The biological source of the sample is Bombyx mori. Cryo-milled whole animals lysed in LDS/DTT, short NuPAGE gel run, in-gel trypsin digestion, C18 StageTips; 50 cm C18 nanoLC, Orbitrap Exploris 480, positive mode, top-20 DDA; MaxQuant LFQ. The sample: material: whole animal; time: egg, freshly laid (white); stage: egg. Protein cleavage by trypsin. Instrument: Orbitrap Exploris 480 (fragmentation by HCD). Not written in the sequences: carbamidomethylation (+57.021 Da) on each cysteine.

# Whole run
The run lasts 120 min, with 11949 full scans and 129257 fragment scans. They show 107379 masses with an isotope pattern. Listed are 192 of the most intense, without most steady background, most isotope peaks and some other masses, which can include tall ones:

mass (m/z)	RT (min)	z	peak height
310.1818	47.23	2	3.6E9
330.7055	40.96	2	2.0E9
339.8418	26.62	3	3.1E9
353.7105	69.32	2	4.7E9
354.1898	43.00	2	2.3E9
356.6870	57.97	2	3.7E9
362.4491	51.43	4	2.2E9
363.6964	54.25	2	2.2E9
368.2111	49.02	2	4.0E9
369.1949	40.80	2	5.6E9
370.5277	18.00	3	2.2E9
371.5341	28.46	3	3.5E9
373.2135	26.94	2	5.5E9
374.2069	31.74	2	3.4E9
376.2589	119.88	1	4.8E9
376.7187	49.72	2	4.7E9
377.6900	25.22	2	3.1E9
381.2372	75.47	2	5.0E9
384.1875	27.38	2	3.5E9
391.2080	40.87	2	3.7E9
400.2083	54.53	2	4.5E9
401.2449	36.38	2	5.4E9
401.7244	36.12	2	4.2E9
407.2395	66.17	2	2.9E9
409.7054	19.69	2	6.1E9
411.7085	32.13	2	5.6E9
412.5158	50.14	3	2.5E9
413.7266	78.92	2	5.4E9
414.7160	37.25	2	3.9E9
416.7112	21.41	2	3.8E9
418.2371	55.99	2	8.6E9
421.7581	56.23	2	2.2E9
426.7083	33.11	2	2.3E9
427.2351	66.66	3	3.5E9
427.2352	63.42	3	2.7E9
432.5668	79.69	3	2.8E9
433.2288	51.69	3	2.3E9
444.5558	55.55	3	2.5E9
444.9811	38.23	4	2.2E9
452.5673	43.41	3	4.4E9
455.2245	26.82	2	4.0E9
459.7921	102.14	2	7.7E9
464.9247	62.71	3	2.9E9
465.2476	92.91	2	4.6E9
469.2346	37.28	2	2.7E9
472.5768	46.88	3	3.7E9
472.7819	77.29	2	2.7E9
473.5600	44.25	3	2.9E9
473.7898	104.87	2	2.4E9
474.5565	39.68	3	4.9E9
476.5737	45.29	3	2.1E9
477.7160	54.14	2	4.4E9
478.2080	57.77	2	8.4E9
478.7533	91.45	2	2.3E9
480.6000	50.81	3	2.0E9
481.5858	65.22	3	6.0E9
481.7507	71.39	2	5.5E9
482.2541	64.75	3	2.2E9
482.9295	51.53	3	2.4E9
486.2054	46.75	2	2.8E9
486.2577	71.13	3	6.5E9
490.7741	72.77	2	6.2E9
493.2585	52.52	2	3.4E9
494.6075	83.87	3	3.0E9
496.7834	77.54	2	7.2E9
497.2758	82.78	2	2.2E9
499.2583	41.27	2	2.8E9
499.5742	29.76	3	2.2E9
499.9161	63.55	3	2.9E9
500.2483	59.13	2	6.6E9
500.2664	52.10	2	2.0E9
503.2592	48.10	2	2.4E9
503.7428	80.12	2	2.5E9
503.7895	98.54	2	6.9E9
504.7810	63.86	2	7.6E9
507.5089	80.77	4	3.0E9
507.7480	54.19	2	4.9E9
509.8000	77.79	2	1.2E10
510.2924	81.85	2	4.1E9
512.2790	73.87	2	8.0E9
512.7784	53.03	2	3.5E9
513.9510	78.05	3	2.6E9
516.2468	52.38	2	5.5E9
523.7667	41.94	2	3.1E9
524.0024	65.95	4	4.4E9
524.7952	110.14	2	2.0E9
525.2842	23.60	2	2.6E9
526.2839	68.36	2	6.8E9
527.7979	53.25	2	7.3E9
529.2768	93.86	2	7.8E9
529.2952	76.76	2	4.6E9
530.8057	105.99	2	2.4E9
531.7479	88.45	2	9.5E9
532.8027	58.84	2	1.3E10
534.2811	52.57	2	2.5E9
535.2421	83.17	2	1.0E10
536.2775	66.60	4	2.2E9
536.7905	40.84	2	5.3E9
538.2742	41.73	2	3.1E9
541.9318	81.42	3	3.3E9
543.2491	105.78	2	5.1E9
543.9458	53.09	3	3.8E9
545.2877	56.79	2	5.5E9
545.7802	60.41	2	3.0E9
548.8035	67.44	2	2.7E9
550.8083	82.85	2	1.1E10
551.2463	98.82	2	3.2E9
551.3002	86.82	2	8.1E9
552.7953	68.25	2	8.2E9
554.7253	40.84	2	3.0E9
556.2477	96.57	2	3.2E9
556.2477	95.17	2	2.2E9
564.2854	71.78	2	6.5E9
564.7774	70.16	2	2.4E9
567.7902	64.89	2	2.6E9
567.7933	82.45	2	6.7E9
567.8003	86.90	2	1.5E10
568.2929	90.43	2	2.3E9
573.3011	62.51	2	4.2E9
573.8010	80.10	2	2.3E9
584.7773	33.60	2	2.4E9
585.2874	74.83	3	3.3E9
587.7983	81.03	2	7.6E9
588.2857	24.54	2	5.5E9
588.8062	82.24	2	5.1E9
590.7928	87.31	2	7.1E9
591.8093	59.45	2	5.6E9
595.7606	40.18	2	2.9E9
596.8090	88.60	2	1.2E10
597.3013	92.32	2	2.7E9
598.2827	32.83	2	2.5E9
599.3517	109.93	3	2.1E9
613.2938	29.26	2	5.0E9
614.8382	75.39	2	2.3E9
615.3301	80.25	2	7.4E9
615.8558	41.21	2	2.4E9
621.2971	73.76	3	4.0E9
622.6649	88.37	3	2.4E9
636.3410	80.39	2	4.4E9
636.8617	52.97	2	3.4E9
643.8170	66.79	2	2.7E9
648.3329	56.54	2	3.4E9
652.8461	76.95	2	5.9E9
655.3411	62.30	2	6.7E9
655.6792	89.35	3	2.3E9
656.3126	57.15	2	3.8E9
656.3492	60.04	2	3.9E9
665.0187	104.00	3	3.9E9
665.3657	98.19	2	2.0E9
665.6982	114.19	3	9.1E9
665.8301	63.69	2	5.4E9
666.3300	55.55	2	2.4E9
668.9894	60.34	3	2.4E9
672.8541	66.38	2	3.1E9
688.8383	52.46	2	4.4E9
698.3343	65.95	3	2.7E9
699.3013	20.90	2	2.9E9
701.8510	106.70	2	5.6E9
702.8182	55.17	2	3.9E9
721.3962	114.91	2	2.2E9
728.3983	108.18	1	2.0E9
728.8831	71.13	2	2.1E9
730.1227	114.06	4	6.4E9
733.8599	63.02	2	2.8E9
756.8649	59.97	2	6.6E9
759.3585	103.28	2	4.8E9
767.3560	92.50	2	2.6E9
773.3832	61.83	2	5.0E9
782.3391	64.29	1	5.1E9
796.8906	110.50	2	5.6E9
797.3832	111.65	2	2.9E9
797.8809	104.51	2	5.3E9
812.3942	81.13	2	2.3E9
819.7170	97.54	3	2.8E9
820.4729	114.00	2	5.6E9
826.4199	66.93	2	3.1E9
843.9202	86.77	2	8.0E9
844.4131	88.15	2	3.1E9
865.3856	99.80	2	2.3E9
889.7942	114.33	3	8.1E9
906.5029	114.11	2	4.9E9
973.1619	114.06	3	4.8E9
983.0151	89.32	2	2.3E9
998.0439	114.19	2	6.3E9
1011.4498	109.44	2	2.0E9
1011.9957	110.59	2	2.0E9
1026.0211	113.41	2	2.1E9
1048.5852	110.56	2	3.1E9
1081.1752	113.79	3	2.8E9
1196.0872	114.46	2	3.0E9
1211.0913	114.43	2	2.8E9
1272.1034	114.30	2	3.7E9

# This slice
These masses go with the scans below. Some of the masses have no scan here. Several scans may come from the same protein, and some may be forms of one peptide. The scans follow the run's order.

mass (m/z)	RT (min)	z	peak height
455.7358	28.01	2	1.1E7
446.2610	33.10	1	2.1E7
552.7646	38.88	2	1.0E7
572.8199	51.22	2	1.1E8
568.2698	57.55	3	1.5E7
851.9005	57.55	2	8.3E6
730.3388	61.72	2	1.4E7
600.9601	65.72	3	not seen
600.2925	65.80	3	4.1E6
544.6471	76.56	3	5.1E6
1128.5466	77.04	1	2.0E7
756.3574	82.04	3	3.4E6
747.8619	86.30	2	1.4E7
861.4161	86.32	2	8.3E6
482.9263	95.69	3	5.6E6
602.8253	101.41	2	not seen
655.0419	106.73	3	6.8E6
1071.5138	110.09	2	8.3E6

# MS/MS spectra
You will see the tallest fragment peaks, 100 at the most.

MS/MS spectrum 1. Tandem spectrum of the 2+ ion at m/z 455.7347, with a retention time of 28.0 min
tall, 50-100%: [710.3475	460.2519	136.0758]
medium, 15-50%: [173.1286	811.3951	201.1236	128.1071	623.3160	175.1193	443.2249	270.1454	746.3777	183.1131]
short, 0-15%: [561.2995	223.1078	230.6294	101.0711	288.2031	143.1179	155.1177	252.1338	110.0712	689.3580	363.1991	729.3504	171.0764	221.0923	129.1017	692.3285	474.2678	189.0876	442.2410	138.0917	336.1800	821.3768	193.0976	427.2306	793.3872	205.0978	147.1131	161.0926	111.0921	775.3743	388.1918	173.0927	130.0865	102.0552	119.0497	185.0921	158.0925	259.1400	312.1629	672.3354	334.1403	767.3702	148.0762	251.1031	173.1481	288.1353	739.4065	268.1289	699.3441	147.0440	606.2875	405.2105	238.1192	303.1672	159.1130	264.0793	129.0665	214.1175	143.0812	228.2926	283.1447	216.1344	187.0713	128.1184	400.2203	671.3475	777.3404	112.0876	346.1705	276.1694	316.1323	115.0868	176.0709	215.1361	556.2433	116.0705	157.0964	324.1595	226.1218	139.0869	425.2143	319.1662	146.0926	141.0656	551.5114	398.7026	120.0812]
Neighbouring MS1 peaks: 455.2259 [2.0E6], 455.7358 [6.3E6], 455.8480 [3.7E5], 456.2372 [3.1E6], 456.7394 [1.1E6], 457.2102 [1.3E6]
Explained peaks: {"175.12": "y1+ +R", "276.17": "y2+ +T", "363.20": "y3+ +S", "460.25": "y4+ +P", "230.63": "y4++", "623.32": "y5+ +Y", "312.16": "y5++", "710.35": "y6+ +S", "811.40": "y7+ +T", "201.12": "b2+ +VT", "158.09": "y1-NH3+", "259.14": "y2-NH3+", "346.17": "y3-NH3+", "442.24": "y4-H2O+", "443.22": "y4-NH3+", "606.29": "y5-NH3+", "793.39": "y7-H2O+", "183.11": "b2-H2O+", "270.15": "b3-H2O+", "173.13": "a2+", "157.10": "int. PS-CO", "161.09": "int. TS-CO", "171.08": "int. TS-H2O", "185.09": "int. PS", "189.09": "int. TS", "223.11": "int. SY-CO", "251.10": "int. SY", "112.09": "immonium R-NH3", "136.08": "immonium Y"}
What it could be:
  VTSYPSTR: 99%
Probably mixed in: YGQSGEIR, 2+, precursor 455.23. Ions: b2+ 221.09, y2+ 288.20, y4+ 474.27, y5+ 561.30, y6+ 689.36, y7+ 746.38

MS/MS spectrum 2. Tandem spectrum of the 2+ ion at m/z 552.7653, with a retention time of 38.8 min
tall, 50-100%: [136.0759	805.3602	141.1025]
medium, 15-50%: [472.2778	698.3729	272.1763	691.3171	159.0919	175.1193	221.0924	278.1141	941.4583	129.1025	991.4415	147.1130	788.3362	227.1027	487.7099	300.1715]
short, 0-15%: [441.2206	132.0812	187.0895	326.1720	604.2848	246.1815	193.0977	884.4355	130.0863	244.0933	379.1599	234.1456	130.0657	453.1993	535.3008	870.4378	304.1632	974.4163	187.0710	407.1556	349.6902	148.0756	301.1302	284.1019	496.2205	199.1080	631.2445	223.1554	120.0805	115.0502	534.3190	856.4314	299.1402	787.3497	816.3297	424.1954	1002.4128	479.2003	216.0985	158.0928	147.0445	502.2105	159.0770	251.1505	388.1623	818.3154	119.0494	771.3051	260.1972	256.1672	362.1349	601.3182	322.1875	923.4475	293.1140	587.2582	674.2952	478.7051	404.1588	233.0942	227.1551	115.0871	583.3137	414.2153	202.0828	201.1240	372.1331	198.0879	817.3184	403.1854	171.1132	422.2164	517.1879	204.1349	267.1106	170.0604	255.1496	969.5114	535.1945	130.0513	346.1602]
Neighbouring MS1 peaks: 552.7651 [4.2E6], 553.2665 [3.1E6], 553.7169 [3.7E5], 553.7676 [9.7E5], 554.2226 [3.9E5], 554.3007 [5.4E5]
Explained peaks: {"147.11": "y1+ +K", "246.18": "y2+ +V", "472.28": "y4+ +PE", "601.32": "y5+ +E", "698.37": "y6+ +P", "349.69": "y6++", "414.22": "y7++ +E", "884.44": "y8+ +G", "941.46": "y9+ +G", "221.09": "b2+ +YG", "278.11": "b3+ +G", "407.16": "b4+ +E", "129.10": "y1-H2O+", "130.09": "y1-NH3+", "583.31": "y5-H2O+", "923.45": "y9-H2O+", "193.10": "a2+", "379.16": "a4+", "244.09": "int. GGE", "326.17": "int. PEV", "453.20": "int. EPEP", "136.08": "immonium Y"}
What it could be:
  YGGEPEPEVK: 99%
Probably mixed in: LWNSYHER, 2+, precursor 552.76. Ions: y1+ 175.12, b2+ 300.17, y2+ 304.16, y3+ 441.22, y4+ 604.28, y5+ 691.32, y6+ 805.36, y7+ 991.44

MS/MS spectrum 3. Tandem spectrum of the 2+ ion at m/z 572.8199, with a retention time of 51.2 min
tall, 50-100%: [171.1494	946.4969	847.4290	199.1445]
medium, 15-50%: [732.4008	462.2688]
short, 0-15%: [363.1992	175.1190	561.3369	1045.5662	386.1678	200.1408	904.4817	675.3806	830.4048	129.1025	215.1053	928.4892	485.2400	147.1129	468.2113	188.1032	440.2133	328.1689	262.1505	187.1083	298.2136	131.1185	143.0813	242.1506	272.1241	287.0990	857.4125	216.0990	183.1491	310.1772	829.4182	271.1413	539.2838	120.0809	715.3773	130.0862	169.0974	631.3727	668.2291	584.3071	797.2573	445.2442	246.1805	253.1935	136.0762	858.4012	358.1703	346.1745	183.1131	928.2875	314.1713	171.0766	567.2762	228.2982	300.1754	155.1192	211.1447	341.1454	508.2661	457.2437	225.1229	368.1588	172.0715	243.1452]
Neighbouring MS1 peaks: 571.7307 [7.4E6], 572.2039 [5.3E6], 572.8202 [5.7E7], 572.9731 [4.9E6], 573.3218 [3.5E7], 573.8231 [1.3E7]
Explained peaks: {"175.12": "y1+ +R", "262.15": "y2+ +S", "363.20": "y3+ +T", "462.27": "y4+ +V", "561.34": "y5+ +V", "675.38": "y6+ +N", "732.40": "y7+ +G", "847.43": "y8+ +D", "946.50": "y9+ +V", "1045.57": "y10+ +V", "199.14": "b2+ +VV", "298.21": "b3+ +V", "584.31": "b6+ +DGN", "346.17": "y3-NH3+", "445.24": "y4-NH3+", "715.38": "y7-NH3+", "829.42": "y8-H2O+", "830.40": "y8-NH3+", "928.49": "y9-H2O+", "567.28": "b6-NH3+", "171.15": "a2+", "172.07": "int. GN", "187.11": "int. VD-CO", "215.11": "int. VD", "271.14": "int. GNV", "272.12": "int. VDG", "287.10": "int. DGN", "314.17": "int. VVD", "386.17": "int. VDGN"}
What it could be:
  VVVDGNVVTSR: 99%

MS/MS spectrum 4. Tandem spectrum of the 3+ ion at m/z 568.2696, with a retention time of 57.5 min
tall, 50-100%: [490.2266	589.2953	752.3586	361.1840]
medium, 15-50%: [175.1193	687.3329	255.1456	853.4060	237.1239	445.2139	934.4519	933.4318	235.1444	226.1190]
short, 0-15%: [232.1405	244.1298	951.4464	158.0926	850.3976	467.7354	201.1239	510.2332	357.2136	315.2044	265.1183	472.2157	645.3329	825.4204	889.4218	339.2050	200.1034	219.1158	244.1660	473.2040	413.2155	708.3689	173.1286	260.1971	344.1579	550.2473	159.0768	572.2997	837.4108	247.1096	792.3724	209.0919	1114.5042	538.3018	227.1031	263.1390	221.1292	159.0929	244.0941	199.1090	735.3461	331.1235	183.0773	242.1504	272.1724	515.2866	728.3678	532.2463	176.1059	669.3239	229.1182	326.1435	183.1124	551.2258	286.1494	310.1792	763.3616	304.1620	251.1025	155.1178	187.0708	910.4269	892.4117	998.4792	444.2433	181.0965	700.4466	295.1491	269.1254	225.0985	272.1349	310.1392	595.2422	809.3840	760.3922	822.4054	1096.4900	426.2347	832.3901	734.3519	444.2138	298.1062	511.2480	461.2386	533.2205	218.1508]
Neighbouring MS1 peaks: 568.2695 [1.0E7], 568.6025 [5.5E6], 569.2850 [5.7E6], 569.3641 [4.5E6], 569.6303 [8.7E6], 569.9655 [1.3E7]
Explained peaks: {"175.12": "y1+ +R", "304.16": "y2+ +E", "361.18": "y3+ +G", "181.10": "y3++", "490.23": "y4+ +E", "589.30": "y5+ +V", "295.15": "y5++", "752.36": "y6+ +Y", "853.41": "y7+ +T", "244.13": "b2+ +DK", "357.21": "b3+ +L", "444.24": "b4+ +S", "515.29": "b5+ +A", "572.30": "b6+ +G", "687.33": "b7+ +D", "850.40": "b8+ +Y", "951.45": "b9+ +T", "1114.50": "b10+ +Y", "158.09": "y1-NH3+", "286.15": "y2-H2O+", "344.16": "y3-NH3+", "472.22": "y4-H2O+", "473.20": "y4-NH3+", "734.35": "y6-H2O+", "226.12": "b2-H2O+", "227.10": "b2-NH3+", "339.21": "b3-H2O+", "426.23": "b4-H2O+", "669.32": "b7-H2O+", "832.39": "b8-H2O+", "933.43": "b9-H2O+", "1096.49": "b10-H2O+", "822.41": "a8+", "159.08": "int. SA", "173.13": "int. LS-CO", "183.11": "int. LS-H2O", "187.07": "int. EG", "201.12": "int. LS", "229.12": "int. VE", "235.14": "int. YV-CO", "237.12": "int. YT-CO", "244.09": "int. AGD", "247.11": "int. YT-H2O", "263.14": "int. YV", "265.12": "int. YT", "331.12": "int. SAGD"}
What it could be:
  DKLSAGDYTYVEGER: 99%

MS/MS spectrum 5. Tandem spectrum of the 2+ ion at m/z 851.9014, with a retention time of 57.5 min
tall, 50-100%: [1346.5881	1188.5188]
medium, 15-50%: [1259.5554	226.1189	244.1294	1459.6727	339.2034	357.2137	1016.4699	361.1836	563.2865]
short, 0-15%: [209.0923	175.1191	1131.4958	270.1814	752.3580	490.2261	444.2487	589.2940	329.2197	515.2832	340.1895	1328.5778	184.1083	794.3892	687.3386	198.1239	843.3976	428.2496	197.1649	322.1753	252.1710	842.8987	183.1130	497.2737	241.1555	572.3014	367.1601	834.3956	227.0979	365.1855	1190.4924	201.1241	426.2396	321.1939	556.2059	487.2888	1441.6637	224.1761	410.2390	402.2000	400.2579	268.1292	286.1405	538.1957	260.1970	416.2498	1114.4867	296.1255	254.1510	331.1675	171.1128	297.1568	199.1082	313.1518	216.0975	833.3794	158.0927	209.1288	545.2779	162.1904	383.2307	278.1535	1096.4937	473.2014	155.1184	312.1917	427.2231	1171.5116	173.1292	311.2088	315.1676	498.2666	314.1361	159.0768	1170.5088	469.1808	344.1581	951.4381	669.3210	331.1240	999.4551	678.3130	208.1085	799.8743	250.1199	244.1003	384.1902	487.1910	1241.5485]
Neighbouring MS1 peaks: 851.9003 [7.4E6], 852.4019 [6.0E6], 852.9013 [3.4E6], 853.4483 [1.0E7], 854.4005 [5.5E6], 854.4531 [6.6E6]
The same neutral mass as scan 4, at another charge and at about the same time. The peaks in common include scan 4's b6+, b7+, b9+, y1+, y3+, y4+, y5+ and y6+.
Explained peaks: {"175.12": "y1+ +R", "361.18": "y3+ +GE", "490.23": "y4+ +E", "589.29": "y5+ +V", "752.36": "y6+ +Y", "1016.47": "y8+ +YT", "1131.50": "y9+ +D", "1188.52": "y10+ +G", "1259.56": "y11+ +A", "1346.59": "y12+ +S", "1459.67": "y13+ +L", "794.39": "y14++ +K", "244.13": "b2+ +DK", "357.21": "b3+ +L", "444.25": "b4+ +S", "515.28": "b5+ +A", "572.30": "b6+ +G", "687.34": "b7+ +D", "951.44": "b9+ +YT", "158.09": "y1-NH3+", "344.16": "y3-NH3+", "473.20": "y4-NH3+", "1170.51": "y10-H2O+", "1241.55": "y11-H2O+", "1328.58": "y12-H2O+", "1441.66": "y13-H2O+", "226.12": "b2-H2O+", "339.20": "b3-H2O+", "340.19": "b3-NH3+", "426.24": "b4-H2O+", "427.22": "b4-NH3+", "497.27": "b5-H2O+", "669.32": "b7-H2O+", "1096.49": "b10-H2O+", "329.22": "a3+", "416.25": "a4+", "487.29": "a5+", "842.90": "prec-H2O++", "159.08": "int. SA", "173.13": "int. LS-CO", "183.11": "int. LS-H2O", "201.12": "int. LS", "216.10": "int. SAG", "268.13": "int. VEG-H2O", "286.14": "int. VEG", "331.12": "int. SAGD", "400.26": "int. KLSA", "843.40": "prec-H2O++ 13C", "1171.51": "y10-H2O+ 13C"}
What it could be:
  DKLSAGDYTYVEGER: 99%

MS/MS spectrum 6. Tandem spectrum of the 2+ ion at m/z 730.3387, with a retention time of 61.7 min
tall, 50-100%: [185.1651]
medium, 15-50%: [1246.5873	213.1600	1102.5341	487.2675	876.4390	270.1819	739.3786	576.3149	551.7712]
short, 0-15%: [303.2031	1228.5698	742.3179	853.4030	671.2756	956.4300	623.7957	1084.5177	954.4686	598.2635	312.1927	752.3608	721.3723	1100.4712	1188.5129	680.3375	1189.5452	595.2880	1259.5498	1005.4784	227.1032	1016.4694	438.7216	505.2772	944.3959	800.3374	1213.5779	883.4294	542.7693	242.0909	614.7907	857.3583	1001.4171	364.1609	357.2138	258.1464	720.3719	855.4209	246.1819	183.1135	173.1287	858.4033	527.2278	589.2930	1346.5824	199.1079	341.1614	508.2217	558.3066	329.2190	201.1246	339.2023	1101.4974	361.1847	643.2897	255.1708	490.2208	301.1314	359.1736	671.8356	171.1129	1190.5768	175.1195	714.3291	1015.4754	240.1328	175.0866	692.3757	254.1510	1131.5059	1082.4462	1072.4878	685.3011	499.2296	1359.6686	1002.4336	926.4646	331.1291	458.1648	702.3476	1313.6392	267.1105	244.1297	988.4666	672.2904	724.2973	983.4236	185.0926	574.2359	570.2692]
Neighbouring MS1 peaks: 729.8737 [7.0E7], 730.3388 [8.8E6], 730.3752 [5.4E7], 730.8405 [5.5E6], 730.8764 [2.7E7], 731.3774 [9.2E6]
Relative to scan 4, the neutral mass is about 243.12 Da lighter. Shared peaks include that scan's y1+, y3+, y4+, y5+, y6+ and y7+. Moved by the same mass: scan 4's b4+ to 201.12 (b2+ here).
Explained peaks: {"175.12": "y1+ +R", "361.18": "y3+ +GE", "490.22": "y4+ +E", "589.29": "y5+ +V", "752.36": "y6+ +Y", "853.40": "y7+ +T", "1016.47": "y8+ +Y", "1131.51": "y9+ +D", "1188.51": "y10+ +G", "1259.55": "y11+ +A", "1346.58": "y12+ +S", "201.12": "b2+ +LS", "183.11": "b2-H2O+", "254.15": "b3-H2O+", "173.13": "a2+"}
What it could be:
  LSAGDYTYVEGER: 90%

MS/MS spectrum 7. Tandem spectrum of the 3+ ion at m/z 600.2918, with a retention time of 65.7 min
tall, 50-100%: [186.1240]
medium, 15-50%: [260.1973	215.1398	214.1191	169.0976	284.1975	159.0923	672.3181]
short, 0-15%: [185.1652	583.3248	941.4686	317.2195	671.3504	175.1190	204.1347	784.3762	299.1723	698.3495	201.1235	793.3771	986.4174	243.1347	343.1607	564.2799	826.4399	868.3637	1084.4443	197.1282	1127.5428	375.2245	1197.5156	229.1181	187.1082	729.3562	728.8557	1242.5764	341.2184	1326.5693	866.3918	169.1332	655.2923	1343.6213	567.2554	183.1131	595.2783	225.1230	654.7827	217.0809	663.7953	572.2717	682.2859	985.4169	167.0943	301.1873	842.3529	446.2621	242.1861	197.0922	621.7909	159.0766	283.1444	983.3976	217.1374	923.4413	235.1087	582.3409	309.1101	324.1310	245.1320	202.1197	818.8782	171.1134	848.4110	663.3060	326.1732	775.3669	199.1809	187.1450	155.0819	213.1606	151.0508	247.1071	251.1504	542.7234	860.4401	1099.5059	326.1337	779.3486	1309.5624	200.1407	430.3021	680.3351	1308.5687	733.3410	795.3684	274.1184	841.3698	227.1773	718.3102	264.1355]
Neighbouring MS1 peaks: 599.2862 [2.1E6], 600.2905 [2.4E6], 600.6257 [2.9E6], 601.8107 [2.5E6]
Explained peaks: {"260.20": "y2+ +LK", "375.22": "y3+ +D", "446.26": "y4+ +A", "583.32": "y5+ +H", "698.35": "y6+ +D", "826.44": "y7+ +K", "941.47": "y8+ +D", "1127.54": "y9+ +W", "564.28": "y9++", "1242.58": "y10+ +D", "621.79": "y10++", "1343.62": "y11+ +T", "728.86": "y12++ +L", "793.38": "y13++ +E", "214.12": "b2+ +NV", "343.16": "b3+ +E", "672.32": "b6+ +LTD", "242.19": "y2-H2O+", "680.34": "y6-H2O+", "663.31": "y11-H2O++", "663.80": "y11-NH3++", "784.38": "y13-H2O++", "197.09": "b2-NH3+", "326.13": "b3-NH3+", "655.29": "b6-NH3+", "841.37": "b7-NH3+", "186.12": "a2+", "187.15": "int. LT-CO", "197.13": "int. LT-H2O", "201.12": "int. VE-CO", "215.14": "int. LT", "217.08": "int. TD", "225.12": "int. EL-H2O", "229.12": "int. VE", "243.13": "int. EL", "324.13": "int. DHA", "159.09": "immonium W", "729.36": "y12++ 13C"}
What it could be:
  NVELTDWDKDHADLK: 99%

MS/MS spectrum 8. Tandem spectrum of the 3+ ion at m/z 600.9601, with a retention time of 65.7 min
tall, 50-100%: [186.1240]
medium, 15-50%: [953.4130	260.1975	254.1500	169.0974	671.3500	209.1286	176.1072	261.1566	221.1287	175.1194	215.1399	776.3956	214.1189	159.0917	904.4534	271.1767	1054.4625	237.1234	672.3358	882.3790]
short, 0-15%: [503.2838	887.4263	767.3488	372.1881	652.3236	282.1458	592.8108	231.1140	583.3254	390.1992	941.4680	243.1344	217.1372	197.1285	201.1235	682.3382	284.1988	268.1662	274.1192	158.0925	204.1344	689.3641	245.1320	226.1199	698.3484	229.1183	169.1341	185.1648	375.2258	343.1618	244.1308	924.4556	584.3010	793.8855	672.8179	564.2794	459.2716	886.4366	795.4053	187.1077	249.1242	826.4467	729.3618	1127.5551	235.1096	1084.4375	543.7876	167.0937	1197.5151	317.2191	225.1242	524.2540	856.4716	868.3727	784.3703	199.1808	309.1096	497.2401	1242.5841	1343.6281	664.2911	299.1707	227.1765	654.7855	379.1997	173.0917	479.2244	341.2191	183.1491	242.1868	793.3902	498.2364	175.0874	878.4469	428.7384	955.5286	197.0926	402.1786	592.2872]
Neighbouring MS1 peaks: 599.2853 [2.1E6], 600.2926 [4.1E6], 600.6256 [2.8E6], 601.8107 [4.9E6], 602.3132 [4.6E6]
Explained peaks: {"260.20": "y2+ +LK", "375.23": "y3+ +D", "583.33": "y5+ +HA", "698.35": "y6+ +D", "826.45": "y7+ +K", "941.47": "y8+ +D", "1127.56": "y9+ +W", "564.28": "y9++", "1242.58": "y10+ +D", "1343.63": "y11+ +T", "793.39": "y13++ +EL", "214.12": "b2+ +NV", "343.16": "b3+ +E", "242.19": "y2-H2O+", "924.46": "y8-NH3+", "784.37": "y13-H2O++", "197.09": "b2-NH3+", "186.12": "a2+", "159.09": "immonium W", "793.89": "y13++ 13C"}
What it could be:
  NVELTDWDKDHADLK isolated at M+2: 99%

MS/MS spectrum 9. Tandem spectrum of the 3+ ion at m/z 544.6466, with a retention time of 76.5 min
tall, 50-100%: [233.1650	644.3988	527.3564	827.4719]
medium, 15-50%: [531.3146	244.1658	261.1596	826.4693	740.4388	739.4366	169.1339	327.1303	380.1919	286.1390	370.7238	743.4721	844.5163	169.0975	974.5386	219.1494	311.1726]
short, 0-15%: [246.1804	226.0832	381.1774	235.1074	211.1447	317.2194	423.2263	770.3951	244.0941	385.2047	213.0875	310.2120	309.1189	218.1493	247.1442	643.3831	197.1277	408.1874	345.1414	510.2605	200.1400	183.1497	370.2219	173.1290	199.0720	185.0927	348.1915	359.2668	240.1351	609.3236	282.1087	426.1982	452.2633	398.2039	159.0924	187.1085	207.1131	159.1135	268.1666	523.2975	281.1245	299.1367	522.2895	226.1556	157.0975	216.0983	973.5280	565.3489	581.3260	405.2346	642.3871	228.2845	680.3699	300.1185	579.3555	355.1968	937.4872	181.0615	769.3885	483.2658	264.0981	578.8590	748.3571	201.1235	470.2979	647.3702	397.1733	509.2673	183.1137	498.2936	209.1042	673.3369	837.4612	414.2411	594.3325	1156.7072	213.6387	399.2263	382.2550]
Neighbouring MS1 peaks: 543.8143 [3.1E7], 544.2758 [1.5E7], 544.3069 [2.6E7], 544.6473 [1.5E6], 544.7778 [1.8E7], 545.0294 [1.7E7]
Explained peaks: {"218.15": "y2+ +AK", "527.36": "y5+ +PVL", "1156.71": "y11+", "578.86": "y11++", "643.38": "y12++ +E", "200.14": "y2-H2O+", "201.12": "y2-NH3+", "240.14": "b3-H2O+", "579.36": "y11++ 13C"}
What it could be:
  IGSSEPGLFSKPVLAK isolated at M+2: 40%

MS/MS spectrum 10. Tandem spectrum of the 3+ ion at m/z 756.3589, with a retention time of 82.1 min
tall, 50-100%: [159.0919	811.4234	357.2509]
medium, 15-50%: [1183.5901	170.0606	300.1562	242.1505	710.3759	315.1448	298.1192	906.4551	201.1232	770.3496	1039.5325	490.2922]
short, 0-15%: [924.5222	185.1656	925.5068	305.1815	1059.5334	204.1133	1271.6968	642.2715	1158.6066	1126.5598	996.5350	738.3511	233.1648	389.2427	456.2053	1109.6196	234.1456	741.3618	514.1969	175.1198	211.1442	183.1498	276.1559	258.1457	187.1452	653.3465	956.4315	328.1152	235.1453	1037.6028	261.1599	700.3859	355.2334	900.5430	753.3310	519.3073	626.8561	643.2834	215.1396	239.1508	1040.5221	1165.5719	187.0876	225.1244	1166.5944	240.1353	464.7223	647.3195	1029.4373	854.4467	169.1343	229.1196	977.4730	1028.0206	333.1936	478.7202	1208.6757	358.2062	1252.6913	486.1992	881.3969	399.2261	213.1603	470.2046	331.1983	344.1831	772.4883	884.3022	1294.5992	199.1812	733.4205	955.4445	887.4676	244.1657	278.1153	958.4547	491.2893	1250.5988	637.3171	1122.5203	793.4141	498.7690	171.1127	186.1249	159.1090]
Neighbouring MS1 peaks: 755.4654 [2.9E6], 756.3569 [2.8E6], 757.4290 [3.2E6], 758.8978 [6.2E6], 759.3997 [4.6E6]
Explained peaks: {"276.16": "y2+ +EK", "389.24": "y3+ +L", "490.29": "y4+ +T", "653.35": "y5+ +Y", "710.38": "y6+ +G", "811.42": "y7+ +T", "1039.53": "y9+ +DI", "1126.56": "y10+ +S", "1183.59": "y11+ +G", "315.14": "b2+ +WQ", "770.35": "b6+", "956.43": "b7+ +W", "478.72": "b7++", "258.15": "y2-H2O+", "793.41": "y7-H2O+", "1165.57": "y11-H2O+", "647.32": "y12-H2O++", "298.12": "b2-NH3+", "637.32": "b5-H2O+", "753.33": "b6-NH3+", "470.20": "b7-NH3++", "328.12": "int. PDD", "344.18": "int. TLE", "514.20": "int. PDDW", "159.09": "immonium W"}
What it could be:
  WQKPDDWQGSDITGYTLEK: 99%

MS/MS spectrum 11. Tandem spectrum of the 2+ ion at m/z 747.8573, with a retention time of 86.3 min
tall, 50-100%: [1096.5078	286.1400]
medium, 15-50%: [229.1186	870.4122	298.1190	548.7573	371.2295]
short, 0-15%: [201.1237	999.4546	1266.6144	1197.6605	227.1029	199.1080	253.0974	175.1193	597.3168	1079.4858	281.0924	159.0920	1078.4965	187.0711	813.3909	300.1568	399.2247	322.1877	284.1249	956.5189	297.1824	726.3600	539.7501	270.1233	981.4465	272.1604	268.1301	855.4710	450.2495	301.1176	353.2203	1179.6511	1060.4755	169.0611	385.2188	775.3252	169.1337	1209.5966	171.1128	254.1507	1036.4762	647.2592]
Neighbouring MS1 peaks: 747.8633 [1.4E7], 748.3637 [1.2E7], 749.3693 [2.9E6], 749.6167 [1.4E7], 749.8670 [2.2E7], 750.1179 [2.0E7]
Explained peaks: {"175.12": "y1+ +R", "322.19": "y2+ +F", "450.25": "y3+ +Q", "597.32": "y4+ +F", "726.36": "y5+ +E", "813.39": "y6+ +S", "870.41": "y7+ +G", "999.45": "y8+ +E", "1096.51": "y9+ +P", "548.76": "y9++", "1209.60": "y10+ +L", "1266.61": "y11+ +G", "229.12": "b2+ +VE", "286.14": "b3+ +G", "399.22": "b4+ +L", "981.45": "y8-H2O+", "1078.50": "y9-H2O+", "1079.49": "y9-NH3+", "539.75": "y9-H2O++", "268.13": "b3-H2O+", "201.12": "a2+", "371.23": "a4+", "169.06": "int. EG-H2O", "171.11": "int. GL", "187.07": "int. EG", "199.11": "int. PE-CO", "227.10": "int. PE", "284.12": "int. PEG", "300.16": "int. EGL"}
What it could be:
  VEGLPEGSEFQFR: 90%

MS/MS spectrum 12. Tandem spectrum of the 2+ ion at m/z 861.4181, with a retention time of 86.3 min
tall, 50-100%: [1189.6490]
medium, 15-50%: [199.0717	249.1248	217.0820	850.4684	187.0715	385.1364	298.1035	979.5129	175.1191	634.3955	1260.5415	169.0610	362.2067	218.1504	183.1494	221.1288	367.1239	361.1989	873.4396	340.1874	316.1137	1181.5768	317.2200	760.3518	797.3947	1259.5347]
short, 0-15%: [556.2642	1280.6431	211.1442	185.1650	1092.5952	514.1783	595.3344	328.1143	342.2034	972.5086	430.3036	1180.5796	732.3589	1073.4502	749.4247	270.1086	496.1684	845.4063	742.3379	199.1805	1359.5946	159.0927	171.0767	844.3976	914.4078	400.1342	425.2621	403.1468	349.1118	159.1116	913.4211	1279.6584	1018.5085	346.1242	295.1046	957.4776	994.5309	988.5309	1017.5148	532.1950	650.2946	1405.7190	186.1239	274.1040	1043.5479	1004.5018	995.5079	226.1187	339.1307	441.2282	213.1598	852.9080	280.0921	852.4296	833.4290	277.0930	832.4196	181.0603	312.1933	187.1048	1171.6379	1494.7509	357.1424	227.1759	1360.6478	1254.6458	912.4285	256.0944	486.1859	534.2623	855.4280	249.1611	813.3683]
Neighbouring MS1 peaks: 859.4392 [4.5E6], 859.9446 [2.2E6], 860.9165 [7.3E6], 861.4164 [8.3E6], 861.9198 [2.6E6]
Explained peaks: {"218.15": "y2+ +AK", "317.22": "y3+ +V", "430.30": "y4+ +I", "634.40": "y6+ +GF", "749.42": "y7+ +D", "850.47": "y8+ +T", "979.51": "y9+ +E", "1092.60": "y10+ +L", "1189.65": "y11+ +P", "595.33": "y11++", "1405.72": "y13+ +SE", "187.07": "b2+ +EG", "316.11": "b3+ +E", "403.15": "b4+ +S", "532.20": "b5+ +E", "742.34": "b7+ +PL", "1171.64": "y11-H2O+", "169.06": "b2-H2O+", "298.10": "b3-H2O+", "385.14": "b4-H2O+", "514.18": "b5-H2O+", "256.09": "int. GES-H2O", "274.10": "int. GES", "328.11": "int. ESE-H2O", "340.19": "int. EPL", "346.12": "int. ESE", "556.26": "int. PLETD"}
What it could be:
  EGESEPLETDGFIVAK isolated at M+1: 99%

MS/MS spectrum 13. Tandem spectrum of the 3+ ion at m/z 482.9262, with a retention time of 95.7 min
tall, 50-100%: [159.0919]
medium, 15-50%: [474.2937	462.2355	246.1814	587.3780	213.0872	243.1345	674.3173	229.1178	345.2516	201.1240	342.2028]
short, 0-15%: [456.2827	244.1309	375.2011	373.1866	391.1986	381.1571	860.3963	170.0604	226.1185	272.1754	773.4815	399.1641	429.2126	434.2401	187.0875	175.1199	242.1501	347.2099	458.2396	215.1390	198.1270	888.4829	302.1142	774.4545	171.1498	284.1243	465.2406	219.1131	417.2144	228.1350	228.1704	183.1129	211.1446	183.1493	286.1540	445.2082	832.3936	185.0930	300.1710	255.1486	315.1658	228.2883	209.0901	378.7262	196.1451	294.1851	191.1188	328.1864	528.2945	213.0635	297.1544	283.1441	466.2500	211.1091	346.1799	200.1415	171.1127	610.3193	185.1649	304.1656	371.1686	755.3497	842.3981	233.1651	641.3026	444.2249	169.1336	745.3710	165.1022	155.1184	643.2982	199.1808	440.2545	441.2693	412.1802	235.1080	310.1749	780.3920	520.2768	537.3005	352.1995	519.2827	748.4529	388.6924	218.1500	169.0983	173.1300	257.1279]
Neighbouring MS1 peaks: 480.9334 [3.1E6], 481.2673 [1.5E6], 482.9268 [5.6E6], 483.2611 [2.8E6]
Explained peaks: {"246.18": "y2+ +VK", "345.25": "y3+ +V", "173.13": "y3++", "474.29": "y4+ +E", "587.38": "y5+ +I", "888.48": "y7+ +DW", "244.13": "b2+ +DK", "391.20": "b3+ +F", "462.24": "b4+ +A", "674.32": "b6+ +PD", "860.40": "b7+ +W", "228.17": "y2-H2O+", "456.28": "y4-H2O+", "520.28": "y9-NH3++", "226.12": "b2-H2O+", "373.19": "b3-H2O+", "444.22": "b4-H2O+", "445.21": "b4-NH3+", "434.24": "a4+", "169.10": "int. AP", "185.09": "int. PD-CO", "191.12": "int. FA-CO", "201.12": "int. EV-CO", "211.11": "int. EV-H2O", "213.09": "int. PD", "215.14": "int. IE-CO", "219.11": "int. FA", "229.12": "int. EV", "243.13": "int. IE", "272.18": "int. WI-CO", "284.12": "int. APD", "300.17": "int. WI", "302.11": "int. DW", "310.17": "int. EVV-H2O", "328.19": "int. EVV", "342.20": "int. IEV", "347.21": "int. KFA", "399.16": "int. PDW", "429.21": "int. WIE", "441.27": "int. IEVV", "159.09": "immonium W"}
What it could be:
  DKFAPDWIEVVK: 99%

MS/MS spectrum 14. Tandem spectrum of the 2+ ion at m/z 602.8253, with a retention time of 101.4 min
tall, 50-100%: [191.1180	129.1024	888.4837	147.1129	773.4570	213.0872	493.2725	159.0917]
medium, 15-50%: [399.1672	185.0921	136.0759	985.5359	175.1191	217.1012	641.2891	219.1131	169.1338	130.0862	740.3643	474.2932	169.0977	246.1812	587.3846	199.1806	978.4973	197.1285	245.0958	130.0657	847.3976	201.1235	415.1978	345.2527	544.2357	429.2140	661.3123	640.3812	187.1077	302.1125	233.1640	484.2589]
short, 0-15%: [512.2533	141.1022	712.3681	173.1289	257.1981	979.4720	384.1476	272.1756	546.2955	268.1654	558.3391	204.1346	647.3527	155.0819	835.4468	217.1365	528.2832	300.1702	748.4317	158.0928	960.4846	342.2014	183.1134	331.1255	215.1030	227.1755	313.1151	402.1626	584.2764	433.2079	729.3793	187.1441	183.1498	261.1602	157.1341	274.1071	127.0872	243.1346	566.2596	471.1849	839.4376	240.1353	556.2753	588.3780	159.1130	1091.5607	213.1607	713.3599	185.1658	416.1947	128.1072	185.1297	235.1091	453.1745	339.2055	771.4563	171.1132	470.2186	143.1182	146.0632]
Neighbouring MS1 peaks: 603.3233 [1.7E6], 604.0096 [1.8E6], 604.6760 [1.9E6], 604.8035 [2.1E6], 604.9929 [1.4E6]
Explained peaks: {"147.11": "y1+ +K", "246.18": "y2+ +V", "345.25": "y3+ +V", "474.29": "y4+ +E", "773.46": "y6+ +WI", "888.48": "y7+ +D", "985.54": "y8+ +P", "493.27": "y8++", "219.11": "b2+ +FA", "129.10": "y1-H2O+", "130.09": "y1-NH3+", "191.12": "a2+", "342.20": "int. IEV", "399.17": "int. PDW", "415.20": "int. DWI", "429.21": "int. WIE", "512.25": "int. PDWI", "528.28": "int. WIEV", "641.29": "int. PDWIE", "740.36": "int. PDWIEV", "159.09": "immonium W"}
What it could be:
  FAPDWIEVVK isolated at M+1: 99%

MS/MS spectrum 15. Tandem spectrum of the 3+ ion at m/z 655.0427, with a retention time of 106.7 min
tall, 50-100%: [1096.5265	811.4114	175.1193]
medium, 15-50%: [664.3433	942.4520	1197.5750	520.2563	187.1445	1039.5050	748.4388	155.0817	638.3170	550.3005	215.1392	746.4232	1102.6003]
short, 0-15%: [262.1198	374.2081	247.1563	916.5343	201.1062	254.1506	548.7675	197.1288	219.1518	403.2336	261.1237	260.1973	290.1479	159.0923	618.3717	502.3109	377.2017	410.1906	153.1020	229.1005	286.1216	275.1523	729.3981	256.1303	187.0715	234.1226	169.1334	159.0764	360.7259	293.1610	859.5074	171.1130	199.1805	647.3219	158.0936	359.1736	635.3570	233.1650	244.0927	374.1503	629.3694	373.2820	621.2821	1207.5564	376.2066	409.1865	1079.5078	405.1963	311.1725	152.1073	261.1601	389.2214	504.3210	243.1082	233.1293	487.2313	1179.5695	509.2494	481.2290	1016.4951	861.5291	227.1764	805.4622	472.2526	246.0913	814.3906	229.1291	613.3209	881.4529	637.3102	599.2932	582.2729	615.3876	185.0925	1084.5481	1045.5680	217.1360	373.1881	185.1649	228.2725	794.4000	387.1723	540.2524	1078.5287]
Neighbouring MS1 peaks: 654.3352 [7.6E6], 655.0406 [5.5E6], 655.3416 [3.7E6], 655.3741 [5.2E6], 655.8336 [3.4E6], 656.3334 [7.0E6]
Explained peaks: {"260.20": "y2+ +IK", "373.28": "y3+ +I", "187.14": "y3++", "504.32": "y4+ +M", "618.37": "y5+ +N", "746.42": "y6+ +Q", "859.51": "y7+ +L", "916.53": "y8+ +G", "1045.57": "y9+ +E", "1102.60": "y10+ +G", "635.36": "b5+", "748.44": "b6+ +I", "861.53": "b7+ +I", "729.40": "y6-NH3+", "229.13": "b2-H2O+", "219.15": "a2+"}
What it could be:
  FVKPYIIGEGLQNMIIK: 99%

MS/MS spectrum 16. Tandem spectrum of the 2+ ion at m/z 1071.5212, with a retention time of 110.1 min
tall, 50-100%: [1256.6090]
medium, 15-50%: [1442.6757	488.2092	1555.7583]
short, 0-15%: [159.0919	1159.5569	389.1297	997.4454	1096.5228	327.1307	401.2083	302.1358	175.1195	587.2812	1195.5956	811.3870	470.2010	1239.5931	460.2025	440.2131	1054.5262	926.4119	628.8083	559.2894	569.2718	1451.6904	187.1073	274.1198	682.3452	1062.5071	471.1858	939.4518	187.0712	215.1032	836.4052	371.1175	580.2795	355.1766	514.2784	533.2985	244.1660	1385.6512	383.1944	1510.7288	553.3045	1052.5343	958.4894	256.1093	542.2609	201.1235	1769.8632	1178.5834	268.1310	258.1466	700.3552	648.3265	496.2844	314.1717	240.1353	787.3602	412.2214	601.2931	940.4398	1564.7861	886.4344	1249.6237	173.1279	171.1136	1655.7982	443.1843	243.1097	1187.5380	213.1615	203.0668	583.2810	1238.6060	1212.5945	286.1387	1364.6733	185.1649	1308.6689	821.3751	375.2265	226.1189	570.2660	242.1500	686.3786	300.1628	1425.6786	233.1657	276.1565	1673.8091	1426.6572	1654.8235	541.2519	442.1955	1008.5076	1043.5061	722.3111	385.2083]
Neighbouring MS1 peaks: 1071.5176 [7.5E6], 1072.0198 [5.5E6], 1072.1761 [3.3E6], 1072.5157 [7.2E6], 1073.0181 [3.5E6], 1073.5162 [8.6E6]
Explained peaks: {"175.12": "y1+ +R", "836.41": "y6+", "1062.51": "y8+ +PE", "1159.56": "y9+ +P", "580.28": "y9++", "1256.61": "y10+ +P", "628.81": "y10++", "1385.65": "y11+ +E", "1442.68": "y12+ +G", "1555.76": "y13+ +I", "1654.82": "y14+ +V", "1769.86": "y15+ +D", "274.12": "b2+ +WS", "488.21": "b4+ +VD", "587.28": "b5+ +V", "886.43": "b8+ +IGE", "1238.61": "y10-H2O+", "1239.59": "y10-NH3+", "256.11": "b2-H2O+", "355.18": "b3-H2O+", "470.20": "b4-H2O+", "569.27": "b5-H2O+", "559.29": "a5+", "171.11": "int. IG", "185.16": "int. VI-CO", "187.07": "int. GE", "187.11": "int. SV", "213.16": "int. VI", "215.10": "int. VD", "302.14": "int. SVD", "314.17": "int. VDV", "385.21": "int. DVIG", "460.20": "int. WSW", "159.09": "immonium W"}
What it could be:
  WSVDVIGEPPPETTWSWR: 99%

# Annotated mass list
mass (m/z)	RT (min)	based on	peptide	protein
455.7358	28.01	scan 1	VTSYPSTR	DJ-1/PfpI domain-containing protein (A0A8R2GA95)
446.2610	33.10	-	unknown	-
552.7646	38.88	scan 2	YGGEPEPEVK	Hemolin (A0A8R2M820)
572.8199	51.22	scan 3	VVVDGNVVTSR	DJ-1/PfpI domain-containing protein (A0A8R2GA95)
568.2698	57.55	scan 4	DKLSAGDYTYVEGER	DJ-1/PfpI domain-containing protein (A0A8R2GA95)
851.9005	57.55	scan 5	DKLSAGDYTYVEGER	DJ-1/PfpI domain-containing protein (A0A8R2GA95)
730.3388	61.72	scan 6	LSAGDYTYVEGER	DJ-1/PfpI domain-containing protein (A0A8R2GA95)
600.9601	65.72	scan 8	NVELTDWDKDHADLK isolated at M+2	Hemolin (A0A8R2M820)
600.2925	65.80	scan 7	NVELTDWDKDHADLK	Hemolin (A0A8R2M820)
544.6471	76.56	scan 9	IGSSEPGLFSKPVLAK isolated at M+2 (only a guess)	Hemolin (A0A8R2M820), if the peptide is right
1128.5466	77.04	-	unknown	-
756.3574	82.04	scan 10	WQKPDDWQGSDITGYTLEK	Hemolin (A0A8R2M820)
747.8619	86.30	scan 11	VEGLPEGSEFQFR	Hemolin (A0A8R2M820)
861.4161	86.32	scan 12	EGESEPLETDGFIVAK isolated at M+1	Hemolin (A0A8R2M820)
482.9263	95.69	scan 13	DKFAPDWIEVVK	Hemolin (A0A8R2M820)
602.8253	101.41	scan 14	FAPDWIEVVK isolated at M+1	Hemolin (A0A8R2M820)
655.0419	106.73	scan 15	FVKPYIIGEGLQNMIIK	Hemolin (A0A8R2M820)
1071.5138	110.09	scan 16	WSVDVIGEPPPETTWSWR	Hemolin (A0A8R2M820)

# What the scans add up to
- Scans 1, 3, 4, 5 and 6: 4 peptides of DJ-1/PfpI domain-containing protein (100422789, A0A8R2GA95). These scans cover residues 153-186 of its 220 residues.
- Scans 2, 7, 8, 10, 11, 12, 13, 14, 15 and 16: 9 peptides of Hemolin (A0A8R2M820). These scans cover residues 3173-3187, 3266-3282, 3293-3302, 3385-3403, 3445-3460, 3506-3517, 3587-3604 and 3826-3838 of its 9878 residues. Scan 9 may belong here too.